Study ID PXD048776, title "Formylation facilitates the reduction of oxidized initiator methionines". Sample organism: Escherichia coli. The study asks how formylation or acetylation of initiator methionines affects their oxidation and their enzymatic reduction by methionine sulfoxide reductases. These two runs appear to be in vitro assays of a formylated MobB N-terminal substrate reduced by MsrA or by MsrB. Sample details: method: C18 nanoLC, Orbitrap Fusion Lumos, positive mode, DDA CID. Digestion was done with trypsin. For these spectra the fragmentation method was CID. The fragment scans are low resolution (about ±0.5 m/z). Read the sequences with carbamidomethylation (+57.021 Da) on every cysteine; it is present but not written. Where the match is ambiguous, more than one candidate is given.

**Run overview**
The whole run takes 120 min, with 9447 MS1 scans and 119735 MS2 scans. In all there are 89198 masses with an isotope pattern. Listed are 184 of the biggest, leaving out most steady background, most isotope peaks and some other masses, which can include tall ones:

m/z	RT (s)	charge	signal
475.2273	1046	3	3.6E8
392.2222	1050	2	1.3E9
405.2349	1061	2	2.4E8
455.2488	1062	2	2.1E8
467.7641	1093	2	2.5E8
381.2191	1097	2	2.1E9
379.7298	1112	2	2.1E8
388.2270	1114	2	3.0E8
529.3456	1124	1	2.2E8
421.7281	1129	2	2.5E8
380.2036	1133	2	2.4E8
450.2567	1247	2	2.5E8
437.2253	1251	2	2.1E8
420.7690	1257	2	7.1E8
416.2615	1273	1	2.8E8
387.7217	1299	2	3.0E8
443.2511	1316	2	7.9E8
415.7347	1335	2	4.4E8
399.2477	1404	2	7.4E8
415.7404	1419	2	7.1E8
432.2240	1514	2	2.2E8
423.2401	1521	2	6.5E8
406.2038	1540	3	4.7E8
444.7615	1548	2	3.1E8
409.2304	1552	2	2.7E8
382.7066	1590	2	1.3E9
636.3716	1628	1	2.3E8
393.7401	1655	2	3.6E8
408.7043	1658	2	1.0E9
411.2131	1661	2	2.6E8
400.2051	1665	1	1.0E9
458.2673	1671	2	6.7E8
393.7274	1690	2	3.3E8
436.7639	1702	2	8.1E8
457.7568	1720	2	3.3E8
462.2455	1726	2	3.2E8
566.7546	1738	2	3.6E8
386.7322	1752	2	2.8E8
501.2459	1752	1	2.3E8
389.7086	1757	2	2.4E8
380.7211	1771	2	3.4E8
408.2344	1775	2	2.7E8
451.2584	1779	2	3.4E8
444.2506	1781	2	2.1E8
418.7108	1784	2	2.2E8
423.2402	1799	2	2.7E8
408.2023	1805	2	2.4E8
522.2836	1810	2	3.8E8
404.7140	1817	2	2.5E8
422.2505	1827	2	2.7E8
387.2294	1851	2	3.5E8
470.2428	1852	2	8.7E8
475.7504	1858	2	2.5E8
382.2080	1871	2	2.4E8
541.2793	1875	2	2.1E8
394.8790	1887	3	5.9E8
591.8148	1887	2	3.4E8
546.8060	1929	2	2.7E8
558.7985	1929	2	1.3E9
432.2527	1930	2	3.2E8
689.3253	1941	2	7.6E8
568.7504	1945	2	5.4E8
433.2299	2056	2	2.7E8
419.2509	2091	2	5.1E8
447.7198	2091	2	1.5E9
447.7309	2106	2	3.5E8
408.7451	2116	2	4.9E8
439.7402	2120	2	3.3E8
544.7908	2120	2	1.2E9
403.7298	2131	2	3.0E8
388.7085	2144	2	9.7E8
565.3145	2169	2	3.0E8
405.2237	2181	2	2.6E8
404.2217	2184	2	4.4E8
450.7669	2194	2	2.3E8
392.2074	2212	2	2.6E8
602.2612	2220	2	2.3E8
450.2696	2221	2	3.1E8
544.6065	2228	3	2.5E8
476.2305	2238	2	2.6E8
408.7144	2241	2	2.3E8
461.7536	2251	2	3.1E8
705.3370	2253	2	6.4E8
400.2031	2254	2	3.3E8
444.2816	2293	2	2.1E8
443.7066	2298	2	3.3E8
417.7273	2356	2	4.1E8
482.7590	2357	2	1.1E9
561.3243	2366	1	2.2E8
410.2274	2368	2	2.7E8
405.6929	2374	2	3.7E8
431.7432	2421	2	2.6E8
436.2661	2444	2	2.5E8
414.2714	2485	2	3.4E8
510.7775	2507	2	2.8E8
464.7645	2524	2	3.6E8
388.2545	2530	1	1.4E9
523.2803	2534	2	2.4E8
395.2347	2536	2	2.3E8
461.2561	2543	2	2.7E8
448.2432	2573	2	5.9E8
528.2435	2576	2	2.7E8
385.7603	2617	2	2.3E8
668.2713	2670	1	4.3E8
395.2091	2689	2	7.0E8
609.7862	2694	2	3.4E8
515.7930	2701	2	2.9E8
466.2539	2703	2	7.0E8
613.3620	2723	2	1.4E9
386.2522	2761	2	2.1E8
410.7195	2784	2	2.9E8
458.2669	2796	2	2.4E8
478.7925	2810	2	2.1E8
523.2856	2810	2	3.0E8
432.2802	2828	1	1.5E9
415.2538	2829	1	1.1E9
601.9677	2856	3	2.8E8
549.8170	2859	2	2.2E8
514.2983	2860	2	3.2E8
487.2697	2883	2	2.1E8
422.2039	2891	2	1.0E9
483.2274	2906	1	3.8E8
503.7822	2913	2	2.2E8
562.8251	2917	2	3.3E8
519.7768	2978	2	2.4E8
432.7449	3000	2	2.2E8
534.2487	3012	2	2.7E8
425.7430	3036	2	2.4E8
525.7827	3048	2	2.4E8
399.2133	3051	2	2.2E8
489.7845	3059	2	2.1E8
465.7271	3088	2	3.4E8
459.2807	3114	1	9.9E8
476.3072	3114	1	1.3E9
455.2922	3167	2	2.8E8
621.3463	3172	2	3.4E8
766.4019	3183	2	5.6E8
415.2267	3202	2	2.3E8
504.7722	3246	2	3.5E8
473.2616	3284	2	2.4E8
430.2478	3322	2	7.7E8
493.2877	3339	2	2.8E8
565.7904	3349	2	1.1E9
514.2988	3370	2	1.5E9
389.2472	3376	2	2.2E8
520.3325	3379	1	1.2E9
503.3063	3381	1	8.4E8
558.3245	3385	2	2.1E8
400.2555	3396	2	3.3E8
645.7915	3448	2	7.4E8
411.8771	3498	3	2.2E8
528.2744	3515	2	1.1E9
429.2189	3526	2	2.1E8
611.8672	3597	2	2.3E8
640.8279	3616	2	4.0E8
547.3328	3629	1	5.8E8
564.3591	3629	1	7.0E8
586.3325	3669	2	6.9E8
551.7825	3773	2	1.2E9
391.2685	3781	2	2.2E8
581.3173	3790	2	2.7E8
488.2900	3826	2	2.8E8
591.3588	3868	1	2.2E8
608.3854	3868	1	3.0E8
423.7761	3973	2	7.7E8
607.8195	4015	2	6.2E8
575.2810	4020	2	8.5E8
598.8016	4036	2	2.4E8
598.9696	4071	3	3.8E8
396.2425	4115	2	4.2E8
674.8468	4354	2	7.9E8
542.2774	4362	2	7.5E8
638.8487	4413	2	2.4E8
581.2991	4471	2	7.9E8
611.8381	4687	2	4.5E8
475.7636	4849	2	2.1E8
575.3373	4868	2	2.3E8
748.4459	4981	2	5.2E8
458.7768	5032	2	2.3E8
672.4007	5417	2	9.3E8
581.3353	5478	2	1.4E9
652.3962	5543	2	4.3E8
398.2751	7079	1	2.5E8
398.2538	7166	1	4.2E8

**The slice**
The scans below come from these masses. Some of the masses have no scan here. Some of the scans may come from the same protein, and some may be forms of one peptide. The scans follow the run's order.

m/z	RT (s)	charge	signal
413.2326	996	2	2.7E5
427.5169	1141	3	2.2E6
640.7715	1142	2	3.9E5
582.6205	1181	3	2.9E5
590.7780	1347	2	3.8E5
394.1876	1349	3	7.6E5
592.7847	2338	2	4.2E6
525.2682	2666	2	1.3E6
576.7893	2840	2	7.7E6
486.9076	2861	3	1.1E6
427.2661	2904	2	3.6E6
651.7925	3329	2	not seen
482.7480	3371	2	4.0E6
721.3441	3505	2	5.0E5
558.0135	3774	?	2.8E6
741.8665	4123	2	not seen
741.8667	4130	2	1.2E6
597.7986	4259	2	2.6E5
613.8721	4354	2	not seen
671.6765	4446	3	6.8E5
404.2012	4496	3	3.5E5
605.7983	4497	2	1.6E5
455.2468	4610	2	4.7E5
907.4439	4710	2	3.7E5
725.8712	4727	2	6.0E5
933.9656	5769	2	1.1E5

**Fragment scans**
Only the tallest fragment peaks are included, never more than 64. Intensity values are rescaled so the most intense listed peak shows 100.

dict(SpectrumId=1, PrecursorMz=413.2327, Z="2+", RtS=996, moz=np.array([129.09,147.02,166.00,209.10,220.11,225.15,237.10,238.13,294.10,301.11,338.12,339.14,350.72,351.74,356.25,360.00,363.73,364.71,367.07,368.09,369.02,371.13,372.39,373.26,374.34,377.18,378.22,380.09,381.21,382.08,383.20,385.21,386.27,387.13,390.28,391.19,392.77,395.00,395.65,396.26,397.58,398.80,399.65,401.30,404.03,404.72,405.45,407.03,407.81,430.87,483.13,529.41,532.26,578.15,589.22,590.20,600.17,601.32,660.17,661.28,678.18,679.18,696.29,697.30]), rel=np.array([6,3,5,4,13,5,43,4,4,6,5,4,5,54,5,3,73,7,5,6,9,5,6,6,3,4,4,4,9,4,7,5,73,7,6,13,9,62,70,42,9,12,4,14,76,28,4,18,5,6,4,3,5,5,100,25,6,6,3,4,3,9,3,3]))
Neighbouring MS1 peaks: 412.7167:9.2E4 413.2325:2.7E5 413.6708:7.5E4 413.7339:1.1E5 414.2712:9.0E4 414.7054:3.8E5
First choice: VHGGNITK
Estimated probability: 0.98
From: H(+)/Cl(-) exchange transporter ClcA (clcA, P37019)
Fragment ions:
m/z 147.02: y1 +K
m/z 532.26: y5
m/z 589.22: y6 +G
m/z 363.73: y7++ +H
m/z 237.10: b2 +VH
m/z 294.10: b3 +G
m/z 578.15: b6 +GNI
m/z 679.18: b7 +T
m/z 661.28: b7-H2O
m/z 209.10: a2
m/z 404.03: precursor-H2O++
m/z 590.20: y6 iso1

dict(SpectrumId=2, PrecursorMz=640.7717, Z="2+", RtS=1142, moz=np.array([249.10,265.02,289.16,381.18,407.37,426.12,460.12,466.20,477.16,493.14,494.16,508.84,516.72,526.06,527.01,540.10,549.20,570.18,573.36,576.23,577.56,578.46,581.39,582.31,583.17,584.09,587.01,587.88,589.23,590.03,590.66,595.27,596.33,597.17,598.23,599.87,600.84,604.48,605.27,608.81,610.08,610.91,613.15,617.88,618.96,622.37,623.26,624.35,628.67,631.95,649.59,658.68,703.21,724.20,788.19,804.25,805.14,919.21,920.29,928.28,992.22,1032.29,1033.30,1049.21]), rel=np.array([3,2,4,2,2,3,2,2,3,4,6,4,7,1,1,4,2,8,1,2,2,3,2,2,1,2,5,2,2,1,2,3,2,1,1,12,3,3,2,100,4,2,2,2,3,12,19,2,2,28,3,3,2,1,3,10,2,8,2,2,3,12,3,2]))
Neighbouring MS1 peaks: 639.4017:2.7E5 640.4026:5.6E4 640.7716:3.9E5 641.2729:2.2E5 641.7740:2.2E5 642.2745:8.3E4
First choice: TM[+15.9949]LDTM[+31.9898]NHGGR
Estimated probability: 0.90
From: L-threonine 3-dehydrogenase (tdh, Q8XEJ1)
Fragment ions:
m/z 289.16: y3 +GGR
m/z 426.12: y4 +H
m/z 540.10: y5 +N
m/z 703.21: y6 +M[+31.9898]
m/z 804.25: y7 +T
m/z 919.21: y8 +D
m/z 1032.29: y9 +L
m/z 249.10: b2 +TM[+15.9949]
m/z 477.16: b4 +LD
m/z 992.22: b8
m/z 631.95: precursor-H2O++
m/z 805.14: y7 iso1
m/z 920.29: y8 iso1
m/z 1033.30: y9 iso1

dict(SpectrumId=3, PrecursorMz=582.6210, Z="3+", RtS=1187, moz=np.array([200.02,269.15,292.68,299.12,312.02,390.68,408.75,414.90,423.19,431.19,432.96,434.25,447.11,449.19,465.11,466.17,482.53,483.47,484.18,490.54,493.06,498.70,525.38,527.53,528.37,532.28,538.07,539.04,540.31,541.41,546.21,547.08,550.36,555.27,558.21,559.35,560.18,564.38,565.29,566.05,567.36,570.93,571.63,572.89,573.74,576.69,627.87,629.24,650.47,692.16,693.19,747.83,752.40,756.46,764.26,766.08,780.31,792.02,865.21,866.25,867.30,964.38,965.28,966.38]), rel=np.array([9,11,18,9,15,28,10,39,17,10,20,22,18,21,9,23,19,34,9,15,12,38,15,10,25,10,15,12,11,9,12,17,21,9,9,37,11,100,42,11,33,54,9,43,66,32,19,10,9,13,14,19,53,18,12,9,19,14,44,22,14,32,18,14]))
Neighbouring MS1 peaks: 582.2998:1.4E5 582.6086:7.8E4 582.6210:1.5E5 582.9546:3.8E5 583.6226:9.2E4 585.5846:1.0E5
First choice: YAQEHHLSPVHQSGR
Estimated probability: 0.99
From: Xylose isomerase (xylA, P00944)
Fragment ions:
m/z 447.11: y4
m/z 780.31: y7 +PVH
m/z 390.68: y7++
m/z 559.35: y10++ +HLS
m/z 627.87: y11++ +H
m/z 756.46: y13++ +QE
m/z 792.02: y14++ +A
m/z 629.24: b5
m/z 532.28: b9++
m/z 650.47: b11++ +VH
m/z 572.89: b10-H2O++
m/z 434.25: y8++ or b11+++
m/z 576.69: precursor-H2O+++

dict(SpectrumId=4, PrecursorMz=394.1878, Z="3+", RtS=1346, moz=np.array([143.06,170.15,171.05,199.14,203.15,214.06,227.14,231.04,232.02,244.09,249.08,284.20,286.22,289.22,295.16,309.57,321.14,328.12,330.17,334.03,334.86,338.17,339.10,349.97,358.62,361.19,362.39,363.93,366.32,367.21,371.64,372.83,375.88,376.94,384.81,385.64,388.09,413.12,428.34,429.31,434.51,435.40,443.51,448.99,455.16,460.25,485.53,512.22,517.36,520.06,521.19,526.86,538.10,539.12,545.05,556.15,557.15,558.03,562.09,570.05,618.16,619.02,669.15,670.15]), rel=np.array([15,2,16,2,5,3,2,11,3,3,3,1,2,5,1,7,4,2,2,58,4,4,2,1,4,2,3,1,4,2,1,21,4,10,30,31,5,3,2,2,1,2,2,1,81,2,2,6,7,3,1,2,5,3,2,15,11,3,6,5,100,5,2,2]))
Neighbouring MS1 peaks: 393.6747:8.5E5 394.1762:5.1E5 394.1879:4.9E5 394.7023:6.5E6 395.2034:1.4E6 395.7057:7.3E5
First choice: FM[+15.9949]QM[+15.9949]VVEHK
Estimated probability: 0.90
From: Xylose isomerase (xylA, P00944)
Fragment ions:
m/z 143.06: y2++ +HK
m/z 413.12: y3 +E
m/z 512.22: y4 +V
m/z 517.36: y8++
m/z 384.81: b6++

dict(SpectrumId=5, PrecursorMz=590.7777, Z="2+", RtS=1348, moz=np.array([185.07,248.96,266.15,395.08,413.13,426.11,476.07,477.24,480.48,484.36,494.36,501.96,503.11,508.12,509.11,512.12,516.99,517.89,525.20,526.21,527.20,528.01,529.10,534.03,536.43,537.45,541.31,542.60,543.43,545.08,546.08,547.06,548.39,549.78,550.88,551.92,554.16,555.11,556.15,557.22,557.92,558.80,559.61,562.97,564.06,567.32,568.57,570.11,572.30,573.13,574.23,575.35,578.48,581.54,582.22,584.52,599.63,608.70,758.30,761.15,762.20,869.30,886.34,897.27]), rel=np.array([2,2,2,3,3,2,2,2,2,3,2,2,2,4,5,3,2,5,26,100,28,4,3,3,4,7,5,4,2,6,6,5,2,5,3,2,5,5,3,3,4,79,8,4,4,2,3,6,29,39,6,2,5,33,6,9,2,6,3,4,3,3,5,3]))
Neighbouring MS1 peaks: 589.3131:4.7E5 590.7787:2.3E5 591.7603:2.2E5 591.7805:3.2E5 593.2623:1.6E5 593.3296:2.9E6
First choice: FM[+15.9949]QM[+15.9949]VVEHK
Estimated probability: 0.90
From: Xylose isomerase (xylA, P00944)
Fragment ions:
m/z 413.13: y3 +EHK
m/z 758.30: y6 +M[+15.9949]VV
m/z 570.11: b4
m/z 897.27: b7 +VVE
m/z 266.15: y2-H2O
m/z 494.36: y4-H2O
m/z 581.54: precursor-H2O++

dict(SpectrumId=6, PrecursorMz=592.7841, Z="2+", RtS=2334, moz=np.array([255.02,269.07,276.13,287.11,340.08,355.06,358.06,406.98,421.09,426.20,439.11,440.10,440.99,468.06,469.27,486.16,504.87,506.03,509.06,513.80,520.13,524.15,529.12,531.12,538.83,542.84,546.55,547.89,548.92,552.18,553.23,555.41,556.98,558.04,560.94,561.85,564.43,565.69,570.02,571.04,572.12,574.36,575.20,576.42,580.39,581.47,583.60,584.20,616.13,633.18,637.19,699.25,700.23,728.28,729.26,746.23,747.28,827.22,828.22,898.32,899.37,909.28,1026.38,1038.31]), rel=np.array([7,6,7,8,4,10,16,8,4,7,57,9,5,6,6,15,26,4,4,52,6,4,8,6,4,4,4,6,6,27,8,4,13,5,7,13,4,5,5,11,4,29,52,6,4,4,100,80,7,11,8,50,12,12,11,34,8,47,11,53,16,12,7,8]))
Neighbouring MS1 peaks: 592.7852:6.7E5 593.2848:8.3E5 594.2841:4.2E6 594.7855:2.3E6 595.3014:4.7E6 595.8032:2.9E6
First choice: GTQAQFIM[+31.9898]EK
Estimated probability: 0.90
From: Adenylate kinase (adk, P69442)
Fragment ions:
m/z 276.13: y2 +EK
m/z 439.11: y3 +M[+31.9898]
m/z 552.18: y4 +I
m/z 699.25: y5 +F
m/z 827.22: y6 +Q
m/z 898.32: y7 +A
m/z 1026.38: y8 +Q
m/z 513.80: y8++
m/z 287.11: b3 +GTQ
m/z 358.06: b4 +A
m/z 486.16: b5 +Q
m/z 633.18: b6 +F
m/z 746.23: b7 +I
m/z 909.28: b8 +M[+31.9898]
m/z 1038.31: b9 +E
m/z 421.09: y3-H2O
m/z 504.87: y8-H2O++
m/z 269.07: b3-H2O
m/z 340.08: b4-H2O
m/z 468.06: b5-H2O
m/z 616.13: b6-NH3
m/z 728.28: b7-H2O
m/z 583.60: precursor-H2O++
m/z 440.10: y3 iso1
m/z 553.23: y4 iso1
m/z 700.23: y5 iso1
m/z 747.28: b7 iso1
m/z 828.22: y6 iso1
m/z 899.37: y7 iso1

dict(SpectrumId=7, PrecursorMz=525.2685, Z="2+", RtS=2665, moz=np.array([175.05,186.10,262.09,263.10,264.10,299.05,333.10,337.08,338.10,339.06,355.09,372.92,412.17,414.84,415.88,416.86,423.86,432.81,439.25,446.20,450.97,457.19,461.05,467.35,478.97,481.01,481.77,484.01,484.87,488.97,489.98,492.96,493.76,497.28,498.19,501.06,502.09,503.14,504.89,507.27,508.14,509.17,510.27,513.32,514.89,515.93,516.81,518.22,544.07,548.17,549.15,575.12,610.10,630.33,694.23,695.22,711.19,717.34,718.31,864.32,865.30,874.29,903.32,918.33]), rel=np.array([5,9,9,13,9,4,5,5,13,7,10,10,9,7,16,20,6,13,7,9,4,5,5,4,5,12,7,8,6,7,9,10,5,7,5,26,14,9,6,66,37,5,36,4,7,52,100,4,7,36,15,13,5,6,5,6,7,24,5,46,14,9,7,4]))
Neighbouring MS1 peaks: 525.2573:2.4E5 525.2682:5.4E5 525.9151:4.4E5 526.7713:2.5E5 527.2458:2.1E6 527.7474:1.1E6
First choice: GQM[+15.9949]SLADLAK
Estimated probability: 0.99
From: Xylose isomerase (xylA, P00944)
Fragment ions:
m/z 446.20: y4
m/z 630.33: y6 +LA
m/z 717.34: y7 +S
m/z 864.32: y8 +M[+15.9949]
m/z 432.81: y8++
m/z 186.10: b2 +GQ
m/z 333.10: b3 +M[+15.9949]
m/z 903.32: b9
m/z 515.93: precursor-H2O++
m/z 718.31: y7 iso1
m/z 865.30: y8 iso1

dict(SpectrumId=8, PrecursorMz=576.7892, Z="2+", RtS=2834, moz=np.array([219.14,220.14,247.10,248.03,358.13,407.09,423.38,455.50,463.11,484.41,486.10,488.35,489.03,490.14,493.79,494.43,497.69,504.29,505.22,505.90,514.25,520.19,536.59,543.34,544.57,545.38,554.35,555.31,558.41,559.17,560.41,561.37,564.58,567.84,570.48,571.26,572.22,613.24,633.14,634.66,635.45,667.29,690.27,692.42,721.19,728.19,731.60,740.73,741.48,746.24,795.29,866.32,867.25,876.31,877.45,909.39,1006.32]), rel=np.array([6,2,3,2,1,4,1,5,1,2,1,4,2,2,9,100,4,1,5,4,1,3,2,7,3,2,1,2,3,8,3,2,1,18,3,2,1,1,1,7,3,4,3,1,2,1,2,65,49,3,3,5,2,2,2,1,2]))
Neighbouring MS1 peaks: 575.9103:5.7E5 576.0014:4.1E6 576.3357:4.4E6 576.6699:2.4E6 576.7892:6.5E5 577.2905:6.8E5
Relative to scan 6, the neutral mass is about 31.99 Da lighter. Shared peaks include scan 6's b7. Shifted by that mass: that scan's b9 to 1006.32, y3 to 407.09, y4 to 520.19, y5 to 667.29, y6 to 795.29.
First choice: GTQAQFIMEK
Estimated probability: 0.90
From: Adenylate kinase (adk, P69442)
Fragment ions:
m/z 407.09: y3 +MEK
m/z 520.19: y4 +I
m/z 667.29: y5 +F
m/z 795.29: y6 +Q
m/z 866.32: y7 +A
m/z 497.69: y8++ +Q
m/z 746.24: b7
m/z 1006.32: b9 +ME
m/z 567.84: precursor-H2O++
m/z 867.25: y7 iso1

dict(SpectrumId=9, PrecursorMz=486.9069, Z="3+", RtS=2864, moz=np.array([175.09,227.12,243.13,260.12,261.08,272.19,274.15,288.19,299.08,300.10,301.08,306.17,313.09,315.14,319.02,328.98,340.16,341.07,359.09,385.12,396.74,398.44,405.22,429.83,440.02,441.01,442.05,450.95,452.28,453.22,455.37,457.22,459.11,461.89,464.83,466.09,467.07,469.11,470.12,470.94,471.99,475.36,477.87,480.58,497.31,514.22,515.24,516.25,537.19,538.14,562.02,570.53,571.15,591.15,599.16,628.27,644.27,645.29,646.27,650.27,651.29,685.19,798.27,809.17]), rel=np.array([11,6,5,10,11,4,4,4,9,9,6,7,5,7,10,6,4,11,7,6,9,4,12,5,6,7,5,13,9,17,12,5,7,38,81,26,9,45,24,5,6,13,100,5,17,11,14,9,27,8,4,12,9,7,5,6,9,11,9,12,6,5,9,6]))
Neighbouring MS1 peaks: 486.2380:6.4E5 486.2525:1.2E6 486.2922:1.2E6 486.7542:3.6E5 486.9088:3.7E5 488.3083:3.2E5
First choice: QHNDTNVLAFGSR
Estimated probability: 0.95
From: Ribose-5-phosphate isomerase B (rpiB, P37351)
Fragment ions:
m/z 175.09: y1 +R
m/z 319.02: y3 +GS
m/z 466.09: y4 +F
m/z 537.19: y5 +A
m/z 650.27: y6 +L
m/z 809.17: b7
m/z 405.22: b7++
m/z 461.89: b8++ +L
m/z 497.31: b9++ +A
m/z 571.15: b10++ +F
m/z 599.16: b11++ +G
m/z 467.07: y4 iso1
m/z 538.14: y5 iso1
m/z 651.29: y6 iso1

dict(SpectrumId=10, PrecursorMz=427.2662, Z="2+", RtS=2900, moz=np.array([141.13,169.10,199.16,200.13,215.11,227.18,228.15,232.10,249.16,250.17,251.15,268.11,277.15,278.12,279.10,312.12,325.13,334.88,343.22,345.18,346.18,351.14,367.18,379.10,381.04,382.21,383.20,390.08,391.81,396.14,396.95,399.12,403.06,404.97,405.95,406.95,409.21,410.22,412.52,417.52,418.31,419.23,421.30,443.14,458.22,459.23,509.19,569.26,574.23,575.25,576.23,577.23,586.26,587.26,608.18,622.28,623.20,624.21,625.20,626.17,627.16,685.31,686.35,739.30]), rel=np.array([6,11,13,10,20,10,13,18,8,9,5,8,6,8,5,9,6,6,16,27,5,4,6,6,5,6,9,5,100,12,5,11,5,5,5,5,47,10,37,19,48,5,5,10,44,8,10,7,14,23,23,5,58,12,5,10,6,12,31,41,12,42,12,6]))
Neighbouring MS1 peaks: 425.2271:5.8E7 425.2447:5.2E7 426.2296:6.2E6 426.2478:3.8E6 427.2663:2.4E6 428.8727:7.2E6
First choice: APVQLLGR
Estimated probability: 0.99
From: Protein ApaG (apaG, P62674)
Fragment ions:
m/z 232.10: y2 +GR
m/z 345.18: y3 +L
m/z 458.22: y4 +L
m/z 586.26: y5 +Q
m/z 685.31: y6 +V
m/z 343.22: y6++
m/z 391.81: y7++ +P
m/z 169.10: b2 +AP
m/z 268.11: b3 +V
m/z 396.14: b4 +Q
m/z 509.19: b5 +L
m/z 622.28: b6 +L
m/z 569.26: y5-NH3
m/z 250.17: b3-H2O
m/z 379.10: b4-NH3
m/z 141.13: a2
m/z 418.31: precursor-H2O++
m/z 459.23: y4 iso1
m/z 587.26: y5 iso1
m/z 686.35: y6 iso1

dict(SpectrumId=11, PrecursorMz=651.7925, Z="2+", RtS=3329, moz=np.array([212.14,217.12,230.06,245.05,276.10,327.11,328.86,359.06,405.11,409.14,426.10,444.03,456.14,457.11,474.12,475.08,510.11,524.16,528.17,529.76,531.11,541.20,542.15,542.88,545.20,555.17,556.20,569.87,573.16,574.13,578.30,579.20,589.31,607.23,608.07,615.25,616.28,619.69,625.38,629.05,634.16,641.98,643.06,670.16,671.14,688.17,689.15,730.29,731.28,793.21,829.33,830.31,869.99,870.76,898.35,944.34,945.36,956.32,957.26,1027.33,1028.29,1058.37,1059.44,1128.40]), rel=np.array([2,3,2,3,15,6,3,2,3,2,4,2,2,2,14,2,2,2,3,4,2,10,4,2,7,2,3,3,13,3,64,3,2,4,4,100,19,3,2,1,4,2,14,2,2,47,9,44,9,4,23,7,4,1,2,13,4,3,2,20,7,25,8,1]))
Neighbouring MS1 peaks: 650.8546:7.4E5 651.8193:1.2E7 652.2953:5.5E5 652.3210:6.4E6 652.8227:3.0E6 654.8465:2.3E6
First choice: M[+15.9949]QAYFDQLDR
Estimated probability: 0.90
Other contenders: M[+15.9949]QAYDFQLDR, probability 0.05
From: Xylose isomerase (xylA, P00944)
Fragment ions for the first candidate:
m/z 956.32: y7
m/z 1027.33: y8 +A
m/z 578.30: y9++ +Q
m/z 276.10: b2 +M[+15.9949]Q
m/z 1128.40: b9
m/z 643.06: precursor-H2O++
m/z 957.26: y7 iso1
m/z 1028.29: y8 iso1

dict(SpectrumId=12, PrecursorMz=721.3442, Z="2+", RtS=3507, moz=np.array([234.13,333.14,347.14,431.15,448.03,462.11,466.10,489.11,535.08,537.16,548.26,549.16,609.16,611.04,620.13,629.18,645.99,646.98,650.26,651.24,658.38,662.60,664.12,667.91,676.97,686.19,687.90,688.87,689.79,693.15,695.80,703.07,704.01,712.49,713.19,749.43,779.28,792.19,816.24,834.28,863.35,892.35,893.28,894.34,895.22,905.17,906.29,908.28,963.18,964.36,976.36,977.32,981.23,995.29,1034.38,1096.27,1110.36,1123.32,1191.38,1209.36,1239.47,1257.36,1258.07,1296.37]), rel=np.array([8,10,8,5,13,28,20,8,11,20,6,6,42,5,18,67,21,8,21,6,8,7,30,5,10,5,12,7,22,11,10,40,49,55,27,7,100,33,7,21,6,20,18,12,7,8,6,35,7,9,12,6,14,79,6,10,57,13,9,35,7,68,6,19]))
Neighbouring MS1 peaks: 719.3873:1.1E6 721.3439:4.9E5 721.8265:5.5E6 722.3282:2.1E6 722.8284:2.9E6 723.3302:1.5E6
Compared with scan 9, the neutral mass is about 17.03 Da lighter. Shared peaks include scan 9's y4, y5 and y6. Shifted by that mass: that scan's b7 to 792.19.
First choice: [-17.0265]-QHNDTNVLAFGSR
Estimated probability: 0.90
From: Ribose-5-phosphate isomerase B (rpiB, P37351)
Fragment ions:
m/z 466.10: y4
m/z 537.16: y5 +A
m/z 650.26: y6 +L
m/z 749.43: y7 +V
m/z 863.35: y8 +N
m/z 964.36: y9 +T
m/z 693.15: b6
m/z 347.14: b6++
m/z 792.19: b7 +V
m/z 905.17: b8 +L
m/z 976.36: b9 +A
m/z 1123.32: b10 +F
m/z 448.03: y4-H2O
m/z 1239.47: a12
m/z 712.49: precursor-H2O++
m/z 651.24: y6 iso1
m/z 977.32: b9 iso1

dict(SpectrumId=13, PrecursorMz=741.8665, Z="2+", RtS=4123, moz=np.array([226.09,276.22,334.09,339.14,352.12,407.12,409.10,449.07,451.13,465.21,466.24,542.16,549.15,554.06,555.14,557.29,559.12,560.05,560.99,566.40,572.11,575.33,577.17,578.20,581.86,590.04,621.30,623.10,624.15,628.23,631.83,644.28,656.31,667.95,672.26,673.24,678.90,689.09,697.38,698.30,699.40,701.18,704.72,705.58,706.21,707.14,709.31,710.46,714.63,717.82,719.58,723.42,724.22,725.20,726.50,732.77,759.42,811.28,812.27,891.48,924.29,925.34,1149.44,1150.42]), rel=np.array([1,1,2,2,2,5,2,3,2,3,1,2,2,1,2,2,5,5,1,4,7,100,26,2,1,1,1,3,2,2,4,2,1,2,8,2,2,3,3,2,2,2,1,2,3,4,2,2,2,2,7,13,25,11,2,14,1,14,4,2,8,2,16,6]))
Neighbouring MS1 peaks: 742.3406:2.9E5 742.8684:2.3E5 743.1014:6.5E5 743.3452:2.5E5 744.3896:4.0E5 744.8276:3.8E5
First choice: YGIPQISTGDM[+31.9898]LR
Estimated probability: 0.85
From: Adenylate kinase (adk, P69442)
Fragment ions:
m/z 623.10: y5
m/z 724.22: y6 +T
m/z 811.28: y7 +S
m/z 924.29: y8 +I
m/z 1149.44: y10 +PQ
m/z 575.33: y10++
m/z 631.83: y11++ +I
m/z 334.09: b3 +YGI
m/z 559.12: b5 +PQ
m/z 672.26: b6 +I
m/z 549.15: y4-NH3
m/z 706.21: y6-H2O
m/z 707.14: y6-NH3
m/z 732.77: precursor-H2O++
m/z 673.24: b6 iso1
m/z 725.20: y6 iso1
m/z 812.27: y7 iso1
m/z 925.34: y8 iso1
m/z 1150.42: y10 iso1

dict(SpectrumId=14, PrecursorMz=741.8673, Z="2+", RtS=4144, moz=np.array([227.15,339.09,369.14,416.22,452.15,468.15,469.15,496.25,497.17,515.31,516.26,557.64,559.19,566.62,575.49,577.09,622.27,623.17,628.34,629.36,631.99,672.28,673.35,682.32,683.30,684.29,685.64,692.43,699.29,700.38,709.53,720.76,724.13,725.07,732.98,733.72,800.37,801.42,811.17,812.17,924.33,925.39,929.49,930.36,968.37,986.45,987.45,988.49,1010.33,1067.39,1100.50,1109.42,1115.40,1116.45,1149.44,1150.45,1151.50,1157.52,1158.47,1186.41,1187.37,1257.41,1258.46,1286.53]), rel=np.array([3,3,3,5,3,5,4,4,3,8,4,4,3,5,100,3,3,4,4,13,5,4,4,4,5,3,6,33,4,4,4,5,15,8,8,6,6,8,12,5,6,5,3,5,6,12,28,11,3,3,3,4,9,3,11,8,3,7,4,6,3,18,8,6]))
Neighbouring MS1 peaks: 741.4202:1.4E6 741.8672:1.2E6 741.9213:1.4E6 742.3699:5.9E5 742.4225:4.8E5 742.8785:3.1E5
Same precursor as scan 13 and at about the same time. Shared peaks include scan 13's b5, b6, y5, y6, y7, y8, y10 and y10++.
First choice: YGIPQISTGDM[+31.9898]LR
Estimated probability: 0.85
From: Adenylate kinase (adk, P69442)
Fragment ions:
m/z 623.17: y5
m/z 724.13: y6 +T
m/z 811.17: y7 +S
m/z 924.33: y8 +I
m/z 1149.44: y10 +PQ
m/z 575.49: y10++
m/z 559.19: b5
m/z 672.28: b6 +I
m/z 732.98: precursor-H2O++
m/z 725.07: y6 iso1
m/z 812.17: y7 iso1
m/z 1150.45: y10 iso1

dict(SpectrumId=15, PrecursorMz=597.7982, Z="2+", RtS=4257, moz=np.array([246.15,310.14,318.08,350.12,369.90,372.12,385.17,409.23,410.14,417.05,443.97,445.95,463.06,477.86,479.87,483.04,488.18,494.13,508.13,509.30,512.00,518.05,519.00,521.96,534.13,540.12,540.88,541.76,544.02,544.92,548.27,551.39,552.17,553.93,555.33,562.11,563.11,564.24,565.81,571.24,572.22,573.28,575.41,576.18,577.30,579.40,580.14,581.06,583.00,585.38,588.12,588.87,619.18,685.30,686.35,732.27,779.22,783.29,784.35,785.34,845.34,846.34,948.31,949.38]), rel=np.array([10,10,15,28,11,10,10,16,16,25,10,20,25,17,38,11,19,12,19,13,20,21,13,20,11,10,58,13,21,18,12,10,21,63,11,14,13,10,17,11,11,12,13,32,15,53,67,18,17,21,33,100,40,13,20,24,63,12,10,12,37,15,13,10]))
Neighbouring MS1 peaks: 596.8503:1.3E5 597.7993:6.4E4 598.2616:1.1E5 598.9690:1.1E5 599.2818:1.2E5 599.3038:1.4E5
First choice: YWLITN[+0.9840]GNGR
Estimated probability: 0.35
From: Protein ApaG (apaG, P62674), if the peptide is right
Fragment ions:
m/z 518.05: y5
m/z 619.18: y6 +T
m/z 310.14: y6++
m/z 732.27: y7 +I
m/z 845.34: y8 +L
m/z 350.12: b2 +YW
m/z 463.06: b3 +L
m/z 576.18: b4 +I
m/z 548.27: a4
m/z 588.87: precursor-H2O++
m/z 577.30: b4 iso1
m/z 846.34: y8 iso1

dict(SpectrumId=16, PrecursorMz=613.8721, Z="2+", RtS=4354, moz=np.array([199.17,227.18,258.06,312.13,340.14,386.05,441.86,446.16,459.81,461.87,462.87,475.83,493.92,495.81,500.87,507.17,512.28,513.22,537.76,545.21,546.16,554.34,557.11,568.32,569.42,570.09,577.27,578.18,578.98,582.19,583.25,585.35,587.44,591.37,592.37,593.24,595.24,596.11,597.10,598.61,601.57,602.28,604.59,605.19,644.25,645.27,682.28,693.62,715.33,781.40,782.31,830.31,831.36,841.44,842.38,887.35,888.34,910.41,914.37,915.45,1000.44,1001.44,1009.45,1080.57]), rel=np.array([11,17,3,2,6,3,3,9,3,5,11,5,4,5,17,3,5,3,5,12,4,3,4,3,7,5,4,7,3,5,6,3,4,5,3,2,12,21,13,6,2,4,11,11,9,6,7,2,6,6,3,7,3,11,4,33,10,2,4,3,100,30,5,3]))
First choice: IILGDAVVEVAK
Estimated probability: 0.99
From: Uncharacterized protein YnaE (ynaE, P76073) (or a close relative)
Fragment ions:
m/z 446.16: y4
m/z 545.21: y5 +V
m/z 644.25: y6 +V
m/z 715.33: y7 +A
m/z 830.31: y8 +D
m/z 887.35: y9 +G
m/z 1000.44: y10 +L
m/z 500.87: y10++
m/z 227.18: b2 +II
m/z 340.14: b3 +L
m/z 512.28: b5 +GD
m/z 583.25: b6 +A
m/z 682.28: b7 +V
m/z 781.40: b8 +V
m/z 910.41: b9 +E
m/z 1009.45: b10 +V
m/z 1080.57: b11 +A
m/z 199.17: a2
m/z 312.13: a3
m/z 604.59: precursor-H2O++
m/z 546.16: y5 iso1
m/z 782.31: b8 iso1
m/z 831.36: y8 iso1
m/z 888.34: y9 iso1
m/z 1001.44: y10 iso1

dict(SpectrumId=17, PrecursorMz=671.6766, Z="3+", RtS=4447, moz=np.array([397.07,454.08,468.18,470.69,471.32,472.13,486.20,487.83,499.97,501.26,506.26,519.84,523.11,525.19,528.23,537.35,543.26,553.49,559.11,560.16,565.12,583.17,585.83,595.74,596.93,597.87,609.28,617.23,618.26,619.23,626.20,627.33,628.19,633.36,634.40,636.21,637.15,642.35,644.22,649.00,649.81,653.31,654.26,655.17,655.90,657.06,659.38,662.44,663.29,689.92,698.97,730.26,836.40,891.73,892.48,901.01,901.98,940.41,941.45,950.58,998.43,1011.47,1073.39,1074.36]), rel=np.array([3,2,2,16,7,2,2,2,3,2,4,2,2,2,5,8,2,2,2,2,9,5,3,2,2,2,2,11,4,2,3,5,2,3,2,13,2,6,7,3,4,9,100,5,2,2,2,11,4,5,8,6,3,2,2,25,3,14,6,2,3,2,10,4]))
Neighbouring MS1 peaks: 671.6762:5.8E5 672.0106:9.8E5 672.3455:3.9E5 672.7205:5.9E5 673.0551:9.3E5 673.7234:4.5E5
First choice: LVEYHQMTAPLIGYYSK
Estimated probability: 0.99
From: Adenylate kinase (adk, P69442)
Fragment ions:
m/z 397.07: y3 +YSK
m/z 560.16: y4 +Y
m/z 617.23: y5 +G
m/z 730.26: y6 +I
m/z 940.41: y8 +PL
m/z 470.69: y8++
m/z 1011.47: y9 +A
m/z 506.26: y9++
m/z 836.40: y14++
m/z 901.01: y15++ +E
m/z 1073.39: b9
m/z 585.83: b10++ +P
m/z 618.26: y5 iso1
m/z 941.45: y8 iso1
m/z 1074.36: b9 iso1

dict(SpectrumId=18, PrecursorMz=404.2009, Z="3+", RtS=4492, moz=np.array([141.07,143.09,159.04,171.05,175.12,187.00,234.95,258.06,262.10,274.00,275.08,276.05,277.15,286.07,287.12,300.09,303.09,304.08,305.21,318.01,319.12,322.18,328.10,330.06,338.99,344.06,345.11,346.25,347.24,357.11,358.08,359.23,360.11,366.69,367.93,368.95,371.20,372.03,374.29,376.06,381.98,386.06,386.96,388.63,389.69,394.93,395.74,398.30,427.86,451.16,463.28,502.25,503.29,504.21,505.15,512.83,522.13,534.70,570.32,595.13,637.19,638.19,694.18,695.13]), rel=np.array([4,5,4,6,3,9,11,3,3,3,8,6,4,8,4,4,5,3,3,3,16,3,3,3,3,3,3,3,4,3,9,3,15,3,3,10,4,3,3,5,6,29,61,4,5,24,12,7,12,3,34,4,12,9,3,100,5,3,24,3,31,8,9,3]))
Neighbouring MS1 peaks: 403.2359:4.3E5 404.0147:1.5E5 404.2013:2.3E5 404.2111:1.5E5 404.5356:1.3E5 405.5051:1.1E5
First choice: ADVAFEFFHK
Estimated probability: 0.99
From: Xylose isomerase (xylA, P00944)
Fragment ions:
m/z 427.86: y6++
m/z 463.28: y7++ +A
m/z 512.83: y8++ +V
m/z 570.32: y9++ +D
m/z 187.00: b2 +AD
m/z 286.07: b3 +V
m/z 357.11: b4 +A
m/z 159.04: a2
m/z 258.06: a3

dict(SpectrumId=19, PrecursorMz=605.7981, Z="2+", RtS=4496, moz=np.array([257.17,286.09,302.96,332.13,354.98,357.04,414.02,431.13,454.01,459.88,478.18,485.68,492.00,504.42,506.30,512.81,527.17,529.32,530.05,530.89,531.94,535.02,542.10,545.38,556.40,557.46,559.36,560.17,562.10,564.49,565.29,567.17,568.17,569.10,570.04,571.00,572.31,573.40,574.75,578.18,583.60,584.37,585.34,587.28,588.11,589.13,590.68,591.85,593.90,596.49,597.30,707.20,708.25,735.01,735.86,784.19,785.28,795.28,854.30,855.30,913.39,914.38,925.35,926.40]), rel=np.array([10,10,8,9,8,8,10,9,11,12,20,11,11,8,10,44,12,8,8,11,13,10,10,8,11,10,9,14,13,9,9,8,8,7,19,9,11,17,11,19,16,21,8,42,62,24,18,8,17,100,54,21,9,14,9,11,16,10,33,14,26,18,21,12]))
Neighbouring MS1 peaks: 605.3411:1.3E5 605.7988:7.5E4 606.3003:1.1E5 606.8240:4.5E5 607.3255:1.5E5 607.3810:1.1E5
The same neutral mass as scan 18, at another charge and at about the same time. Shared peaks include that scan's b3, b4 and y8++.
First choice: ADVAFEFFHK
Estimated probability: 0.99
From: Xylose isomerase (xylA, P00944)
Fragment ions:
m/z 431.13: y3 +FHK
m/z 578.18: y4 +F
m/z 707.20: y5 +E
m/z 854.30: y6 +F
m/z 925.35: y7 +A
m/z 512.81: y8++ +V
m/z 286.09: b3 +ADV
m/z 357.04: b4 +A
m/z 560.17: y4-H2O
m/z 596.49: precursor-H2O++
m/z 708.25: y5 iso1
m/z 855.30: y6 iso1
m/z 926.40: y7 iso1

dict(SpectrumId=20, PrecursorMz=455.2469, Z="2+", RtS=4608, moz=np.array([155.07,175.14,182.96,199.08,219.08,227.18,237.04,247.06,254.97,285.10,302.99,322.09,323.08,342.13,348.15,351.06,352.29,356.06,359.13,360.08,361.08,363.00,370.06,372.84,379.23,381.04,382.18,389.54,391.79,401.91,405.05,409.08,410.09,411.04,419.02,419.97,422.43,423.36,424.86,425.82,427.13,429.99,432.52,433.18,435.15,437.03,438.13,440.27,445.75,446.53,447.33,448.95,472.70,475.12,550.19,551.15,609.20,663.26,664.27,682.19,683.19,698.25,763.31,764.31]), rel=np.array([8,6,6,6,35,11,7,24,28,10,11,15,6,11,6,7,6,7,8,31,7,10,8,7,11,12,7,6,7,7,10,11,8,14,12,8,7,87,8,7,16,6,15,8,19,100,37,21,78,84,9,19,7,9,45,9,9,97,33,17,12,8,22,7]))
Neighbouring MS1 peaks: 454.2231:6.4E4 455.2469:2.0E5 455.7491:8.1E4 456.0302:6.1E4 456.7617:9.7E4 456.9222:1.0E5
First choice: M[+15.9949]VLDIFR
Estimated probability: 0.99
From: H(+)/Cl(-) exchange transporter ClcA (clcA, P37019)
Fragment ions:
m/z 175.14: y1 +R
m/z 322.09: y2 +F
m/z 435.15: y3 +I
m/z 550.19: y4 +D
m/z 663.26: y5 +L
m/z 247.06: b2 +M[+15.9949]V
m/z 360.08: b3 +L
m/z 475.12: b4 +D
m/z 342.13: b3-H2O
m/z 219.08: a2
m/z 446.53: precursor-H2O++
m/z 361.08: b3 iso1
m/z 551.15: y4 iso1
m/z 664.27: y5 iso1

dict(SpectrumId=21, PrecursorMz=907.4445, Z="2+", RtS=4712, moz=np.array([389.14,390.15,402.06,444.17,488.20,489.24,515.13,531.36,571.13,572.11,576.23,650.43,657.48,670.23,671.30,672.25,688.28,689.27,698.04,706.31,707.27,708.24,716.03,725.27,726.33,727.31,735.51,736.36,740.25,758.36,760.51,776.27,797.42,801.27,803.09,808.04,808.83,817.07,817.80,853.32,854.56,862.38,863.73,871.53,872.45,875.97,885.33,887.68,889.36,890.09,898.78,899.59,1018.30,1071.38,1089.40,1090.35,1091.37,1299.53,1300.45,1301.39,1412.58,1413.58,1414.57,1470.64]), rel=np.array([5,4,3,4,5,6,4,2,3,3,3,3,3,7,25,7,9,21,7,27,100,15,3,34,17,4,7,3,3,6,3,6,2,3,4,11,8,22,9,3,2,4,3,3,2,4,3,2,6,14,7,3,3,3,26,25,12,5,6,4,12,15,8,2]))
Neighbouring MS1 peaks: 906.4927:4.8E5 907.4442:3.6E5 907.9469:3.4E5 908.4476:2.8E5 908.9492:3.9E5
First choice: LVEYHQM[+15.9949]TAPLIGYY
Estimated probability: 0.95
From: Adenylate kinase (adk, P69442)
Fragment ions:
m/z 402.06: y3 +GYY
m/z 515.13: y4 +I
m/z 725.27: y6 +PL
m/z 801.27: y13++
m/z 1018.30: b8
m/z 1089.40: b9 +A
m/z 1299.53: b11 +PL
m/z 1412.58: b12 +I
m/z 817.07: b14++ +GY
m/z 707.27: y6-H2O
m/z 1071.38: b9-H2O
m/z 808.04: b14-H2O++
m/z 889.36: a7
m/z 708.24: y6-H2O iso1
m/z 726.33: y6 iso1

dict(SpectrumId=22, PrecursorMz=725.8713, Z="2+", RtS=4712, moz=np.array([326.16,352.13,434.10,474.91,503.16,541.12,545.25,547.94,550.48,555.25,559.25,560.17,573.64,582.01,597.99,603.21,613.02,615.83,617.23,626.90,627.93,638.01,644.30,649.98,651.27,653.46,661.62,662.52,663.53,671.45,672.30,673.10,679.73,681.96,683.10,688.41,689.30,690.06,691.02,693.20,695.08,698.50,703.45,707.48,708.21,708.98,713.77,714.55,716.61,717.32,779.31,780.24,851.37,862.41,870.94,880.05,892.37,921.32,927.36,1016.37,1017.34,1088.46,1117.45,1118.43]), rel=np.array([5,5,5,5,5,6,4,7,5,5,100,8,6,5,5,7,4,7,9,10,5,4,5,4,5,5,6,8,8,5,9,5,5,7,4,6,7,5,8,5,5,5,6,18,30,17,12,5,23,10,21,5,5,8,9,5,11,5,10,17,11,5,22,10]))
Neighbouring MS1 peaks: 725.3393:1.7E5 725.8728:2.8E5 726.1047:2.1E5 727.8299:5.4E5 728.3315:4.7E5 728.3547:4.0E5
Against scan 13, the neutral mass is about 31.99 Da lighter. Shared peaks include that scan's b5 and b6. Shifted by that mass: scan 13's y7 to 779.31, y8 to 892.37, y10 to 1117.45.
First choice: YGIPQISTGDMLR
Estimated probability: 0.90
From: Adenylate kinase (adk, P69442)
Fragment ions:
m/z 779.31: y7
m/z 892.37: y8 +I
m/z 1117.45: y10 +PQ
m/z 559.25: b5
m/z 672.30: b6 +I
m/z 541.12: b5-H2O
m/z 716.61: precursor-H2O++
m/z 560.17: b5 iso1
m/z 780.24: y7 iso1
m/z 1118.43: y10 iso1

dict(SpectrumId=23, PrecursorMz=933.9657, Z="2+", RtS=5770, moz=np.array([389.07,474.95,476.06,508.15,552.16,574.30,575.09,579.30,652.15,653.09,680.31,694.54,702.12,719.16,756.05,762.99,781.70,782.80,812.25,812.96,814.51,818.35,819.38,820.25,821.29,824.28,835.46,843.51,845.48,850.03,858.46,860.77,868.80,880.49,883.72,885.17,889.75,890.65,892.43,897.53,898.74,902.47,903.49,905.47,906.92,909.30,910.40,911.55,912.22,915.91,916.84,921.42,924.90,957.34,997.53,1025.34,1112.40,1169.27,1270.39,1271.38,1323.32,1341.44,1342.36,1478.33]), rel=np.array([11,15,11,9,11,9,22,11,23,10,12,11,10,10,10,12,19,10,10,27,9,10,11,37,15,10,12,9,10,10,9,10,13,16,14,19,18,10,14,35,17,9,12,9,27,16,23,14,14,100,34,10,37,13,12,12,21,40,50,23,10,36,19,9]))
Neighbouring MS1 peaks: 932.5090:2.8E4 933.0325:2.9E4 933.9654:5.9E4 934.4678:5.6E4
First choice: ELLGLATGSDN[+0.9840]GWYTLR
Estimated probability: 0.95
From: Ribosomal protein S12 methylthiotransferase accessory factor YcaO (ycaO, P75838)
Fragment ions:
m/z 389.07: y3 +TLR
m/z 552.16: y4 +Y
m/z 910.40: y7 +N[+0.9840]GW
m/z 1025.34: y8 +D
m/z 1112.40: y9 +S
m/z 1169.27: y10 +G
m/z 1270.39: y11 +T
m/z 1341.44: y12 +A
m/z 812.96: y15++ +LGL
m/z 957.34: b10
m/z 508.15: b5-H2O
m/z 579.30: b6-H2O
m/z 680.31: b7-H2O
m/z 824.28: b9-H2O
m/z 924.90: precursor-H2O++
m/z 911.55: y7 iso1
m/z 1271.38: y11 iso1
m/z 1342.36: y12 iso1

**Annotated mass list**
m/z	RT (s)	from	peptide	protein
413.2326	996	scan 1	VHGGNITK	clcA
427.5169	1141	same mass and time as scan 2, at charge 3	TM[+15.9949]LDTM[+31.9898]NHGGR	tdh
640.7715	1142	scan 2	TM[+15.9949]LDTM[+31.9898]NHGGR	tdh
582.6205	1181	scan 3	YAQEHHLSPVHQSGR	xylA
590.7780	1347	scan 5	FM[+15.9949]QM[+15.9949]VVEHK	xylA
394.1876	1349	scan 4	FM[+15.9949]QM[+15.9949]VVEHK	xylA
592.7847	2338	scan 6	GTQAQFIM[+31.9898]EK	adk
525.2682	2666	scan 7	GQM[+15.9949]SLADLAK	xylA
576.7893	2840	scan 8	GTQAQFIMEK	adk
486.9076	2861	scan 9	QHNDTNVLAFGSR	rpiB
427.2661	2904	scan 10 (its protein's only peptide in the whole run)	APVQLLGR	apaG (rests on one peptide)
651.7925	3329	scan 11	M[+15.9949]QAYFDQLDR	xylA
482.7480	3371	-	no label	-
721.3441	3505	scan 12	[-17.0265]-QHNDTNVLAFGSR	rpiB
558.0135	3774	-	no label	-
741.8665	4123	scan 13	YGIPQISTGDM[+31.9898]LR	adk
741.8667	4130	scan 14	YGIPQISTGDM[+31.9898]LR	adk
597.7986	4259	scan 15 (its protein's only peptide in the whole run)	YWLITN[+0.9840]GNGR (only a guess)	apaG, if the peptide is right (rests on one peptide)
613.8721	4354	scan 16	IILGDAVVEVAK	ynaE (or a close relative)
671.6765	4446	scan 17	LVEYHQMTAPLIGYYSK	adk
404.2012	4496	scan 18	ADVAFEFFHK	xylA
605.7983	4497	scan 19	ADVAFEFFHK	xylA
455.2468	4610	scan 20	M[+15.9949]VLDIFR	clcA
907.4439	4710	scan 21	LVEYHQM[+15.9949]TAPLIGYY	adk
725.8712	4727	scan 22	YGIPQISTGDMLR	adk
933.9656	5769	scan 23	ELLGLATGSDN[+0.9840]GWYTLR	ycaO

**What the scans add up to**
- Scans 1 and 20: 2 peptides of H(+)/Cl(-) exchange transporter ClcA (clcA, P37019). These scans cover residues 161-167 and 283-290 of its 473 residues.
- Scans 3, 4, 5, 7, 11, 18 and 19: 5 peptides of Xylose isomerase (xylA, P00944). These scans cover residues 1-10, 83-92, 212-220 and 401-425 of its 440 residues.
- Scans 6, 8, 13, 14, 17, 21 and 22: 4 peptides of Adenylate kinase (adk, P69442). These scans cover residues 14-36 and 168-184 of its 214 residues.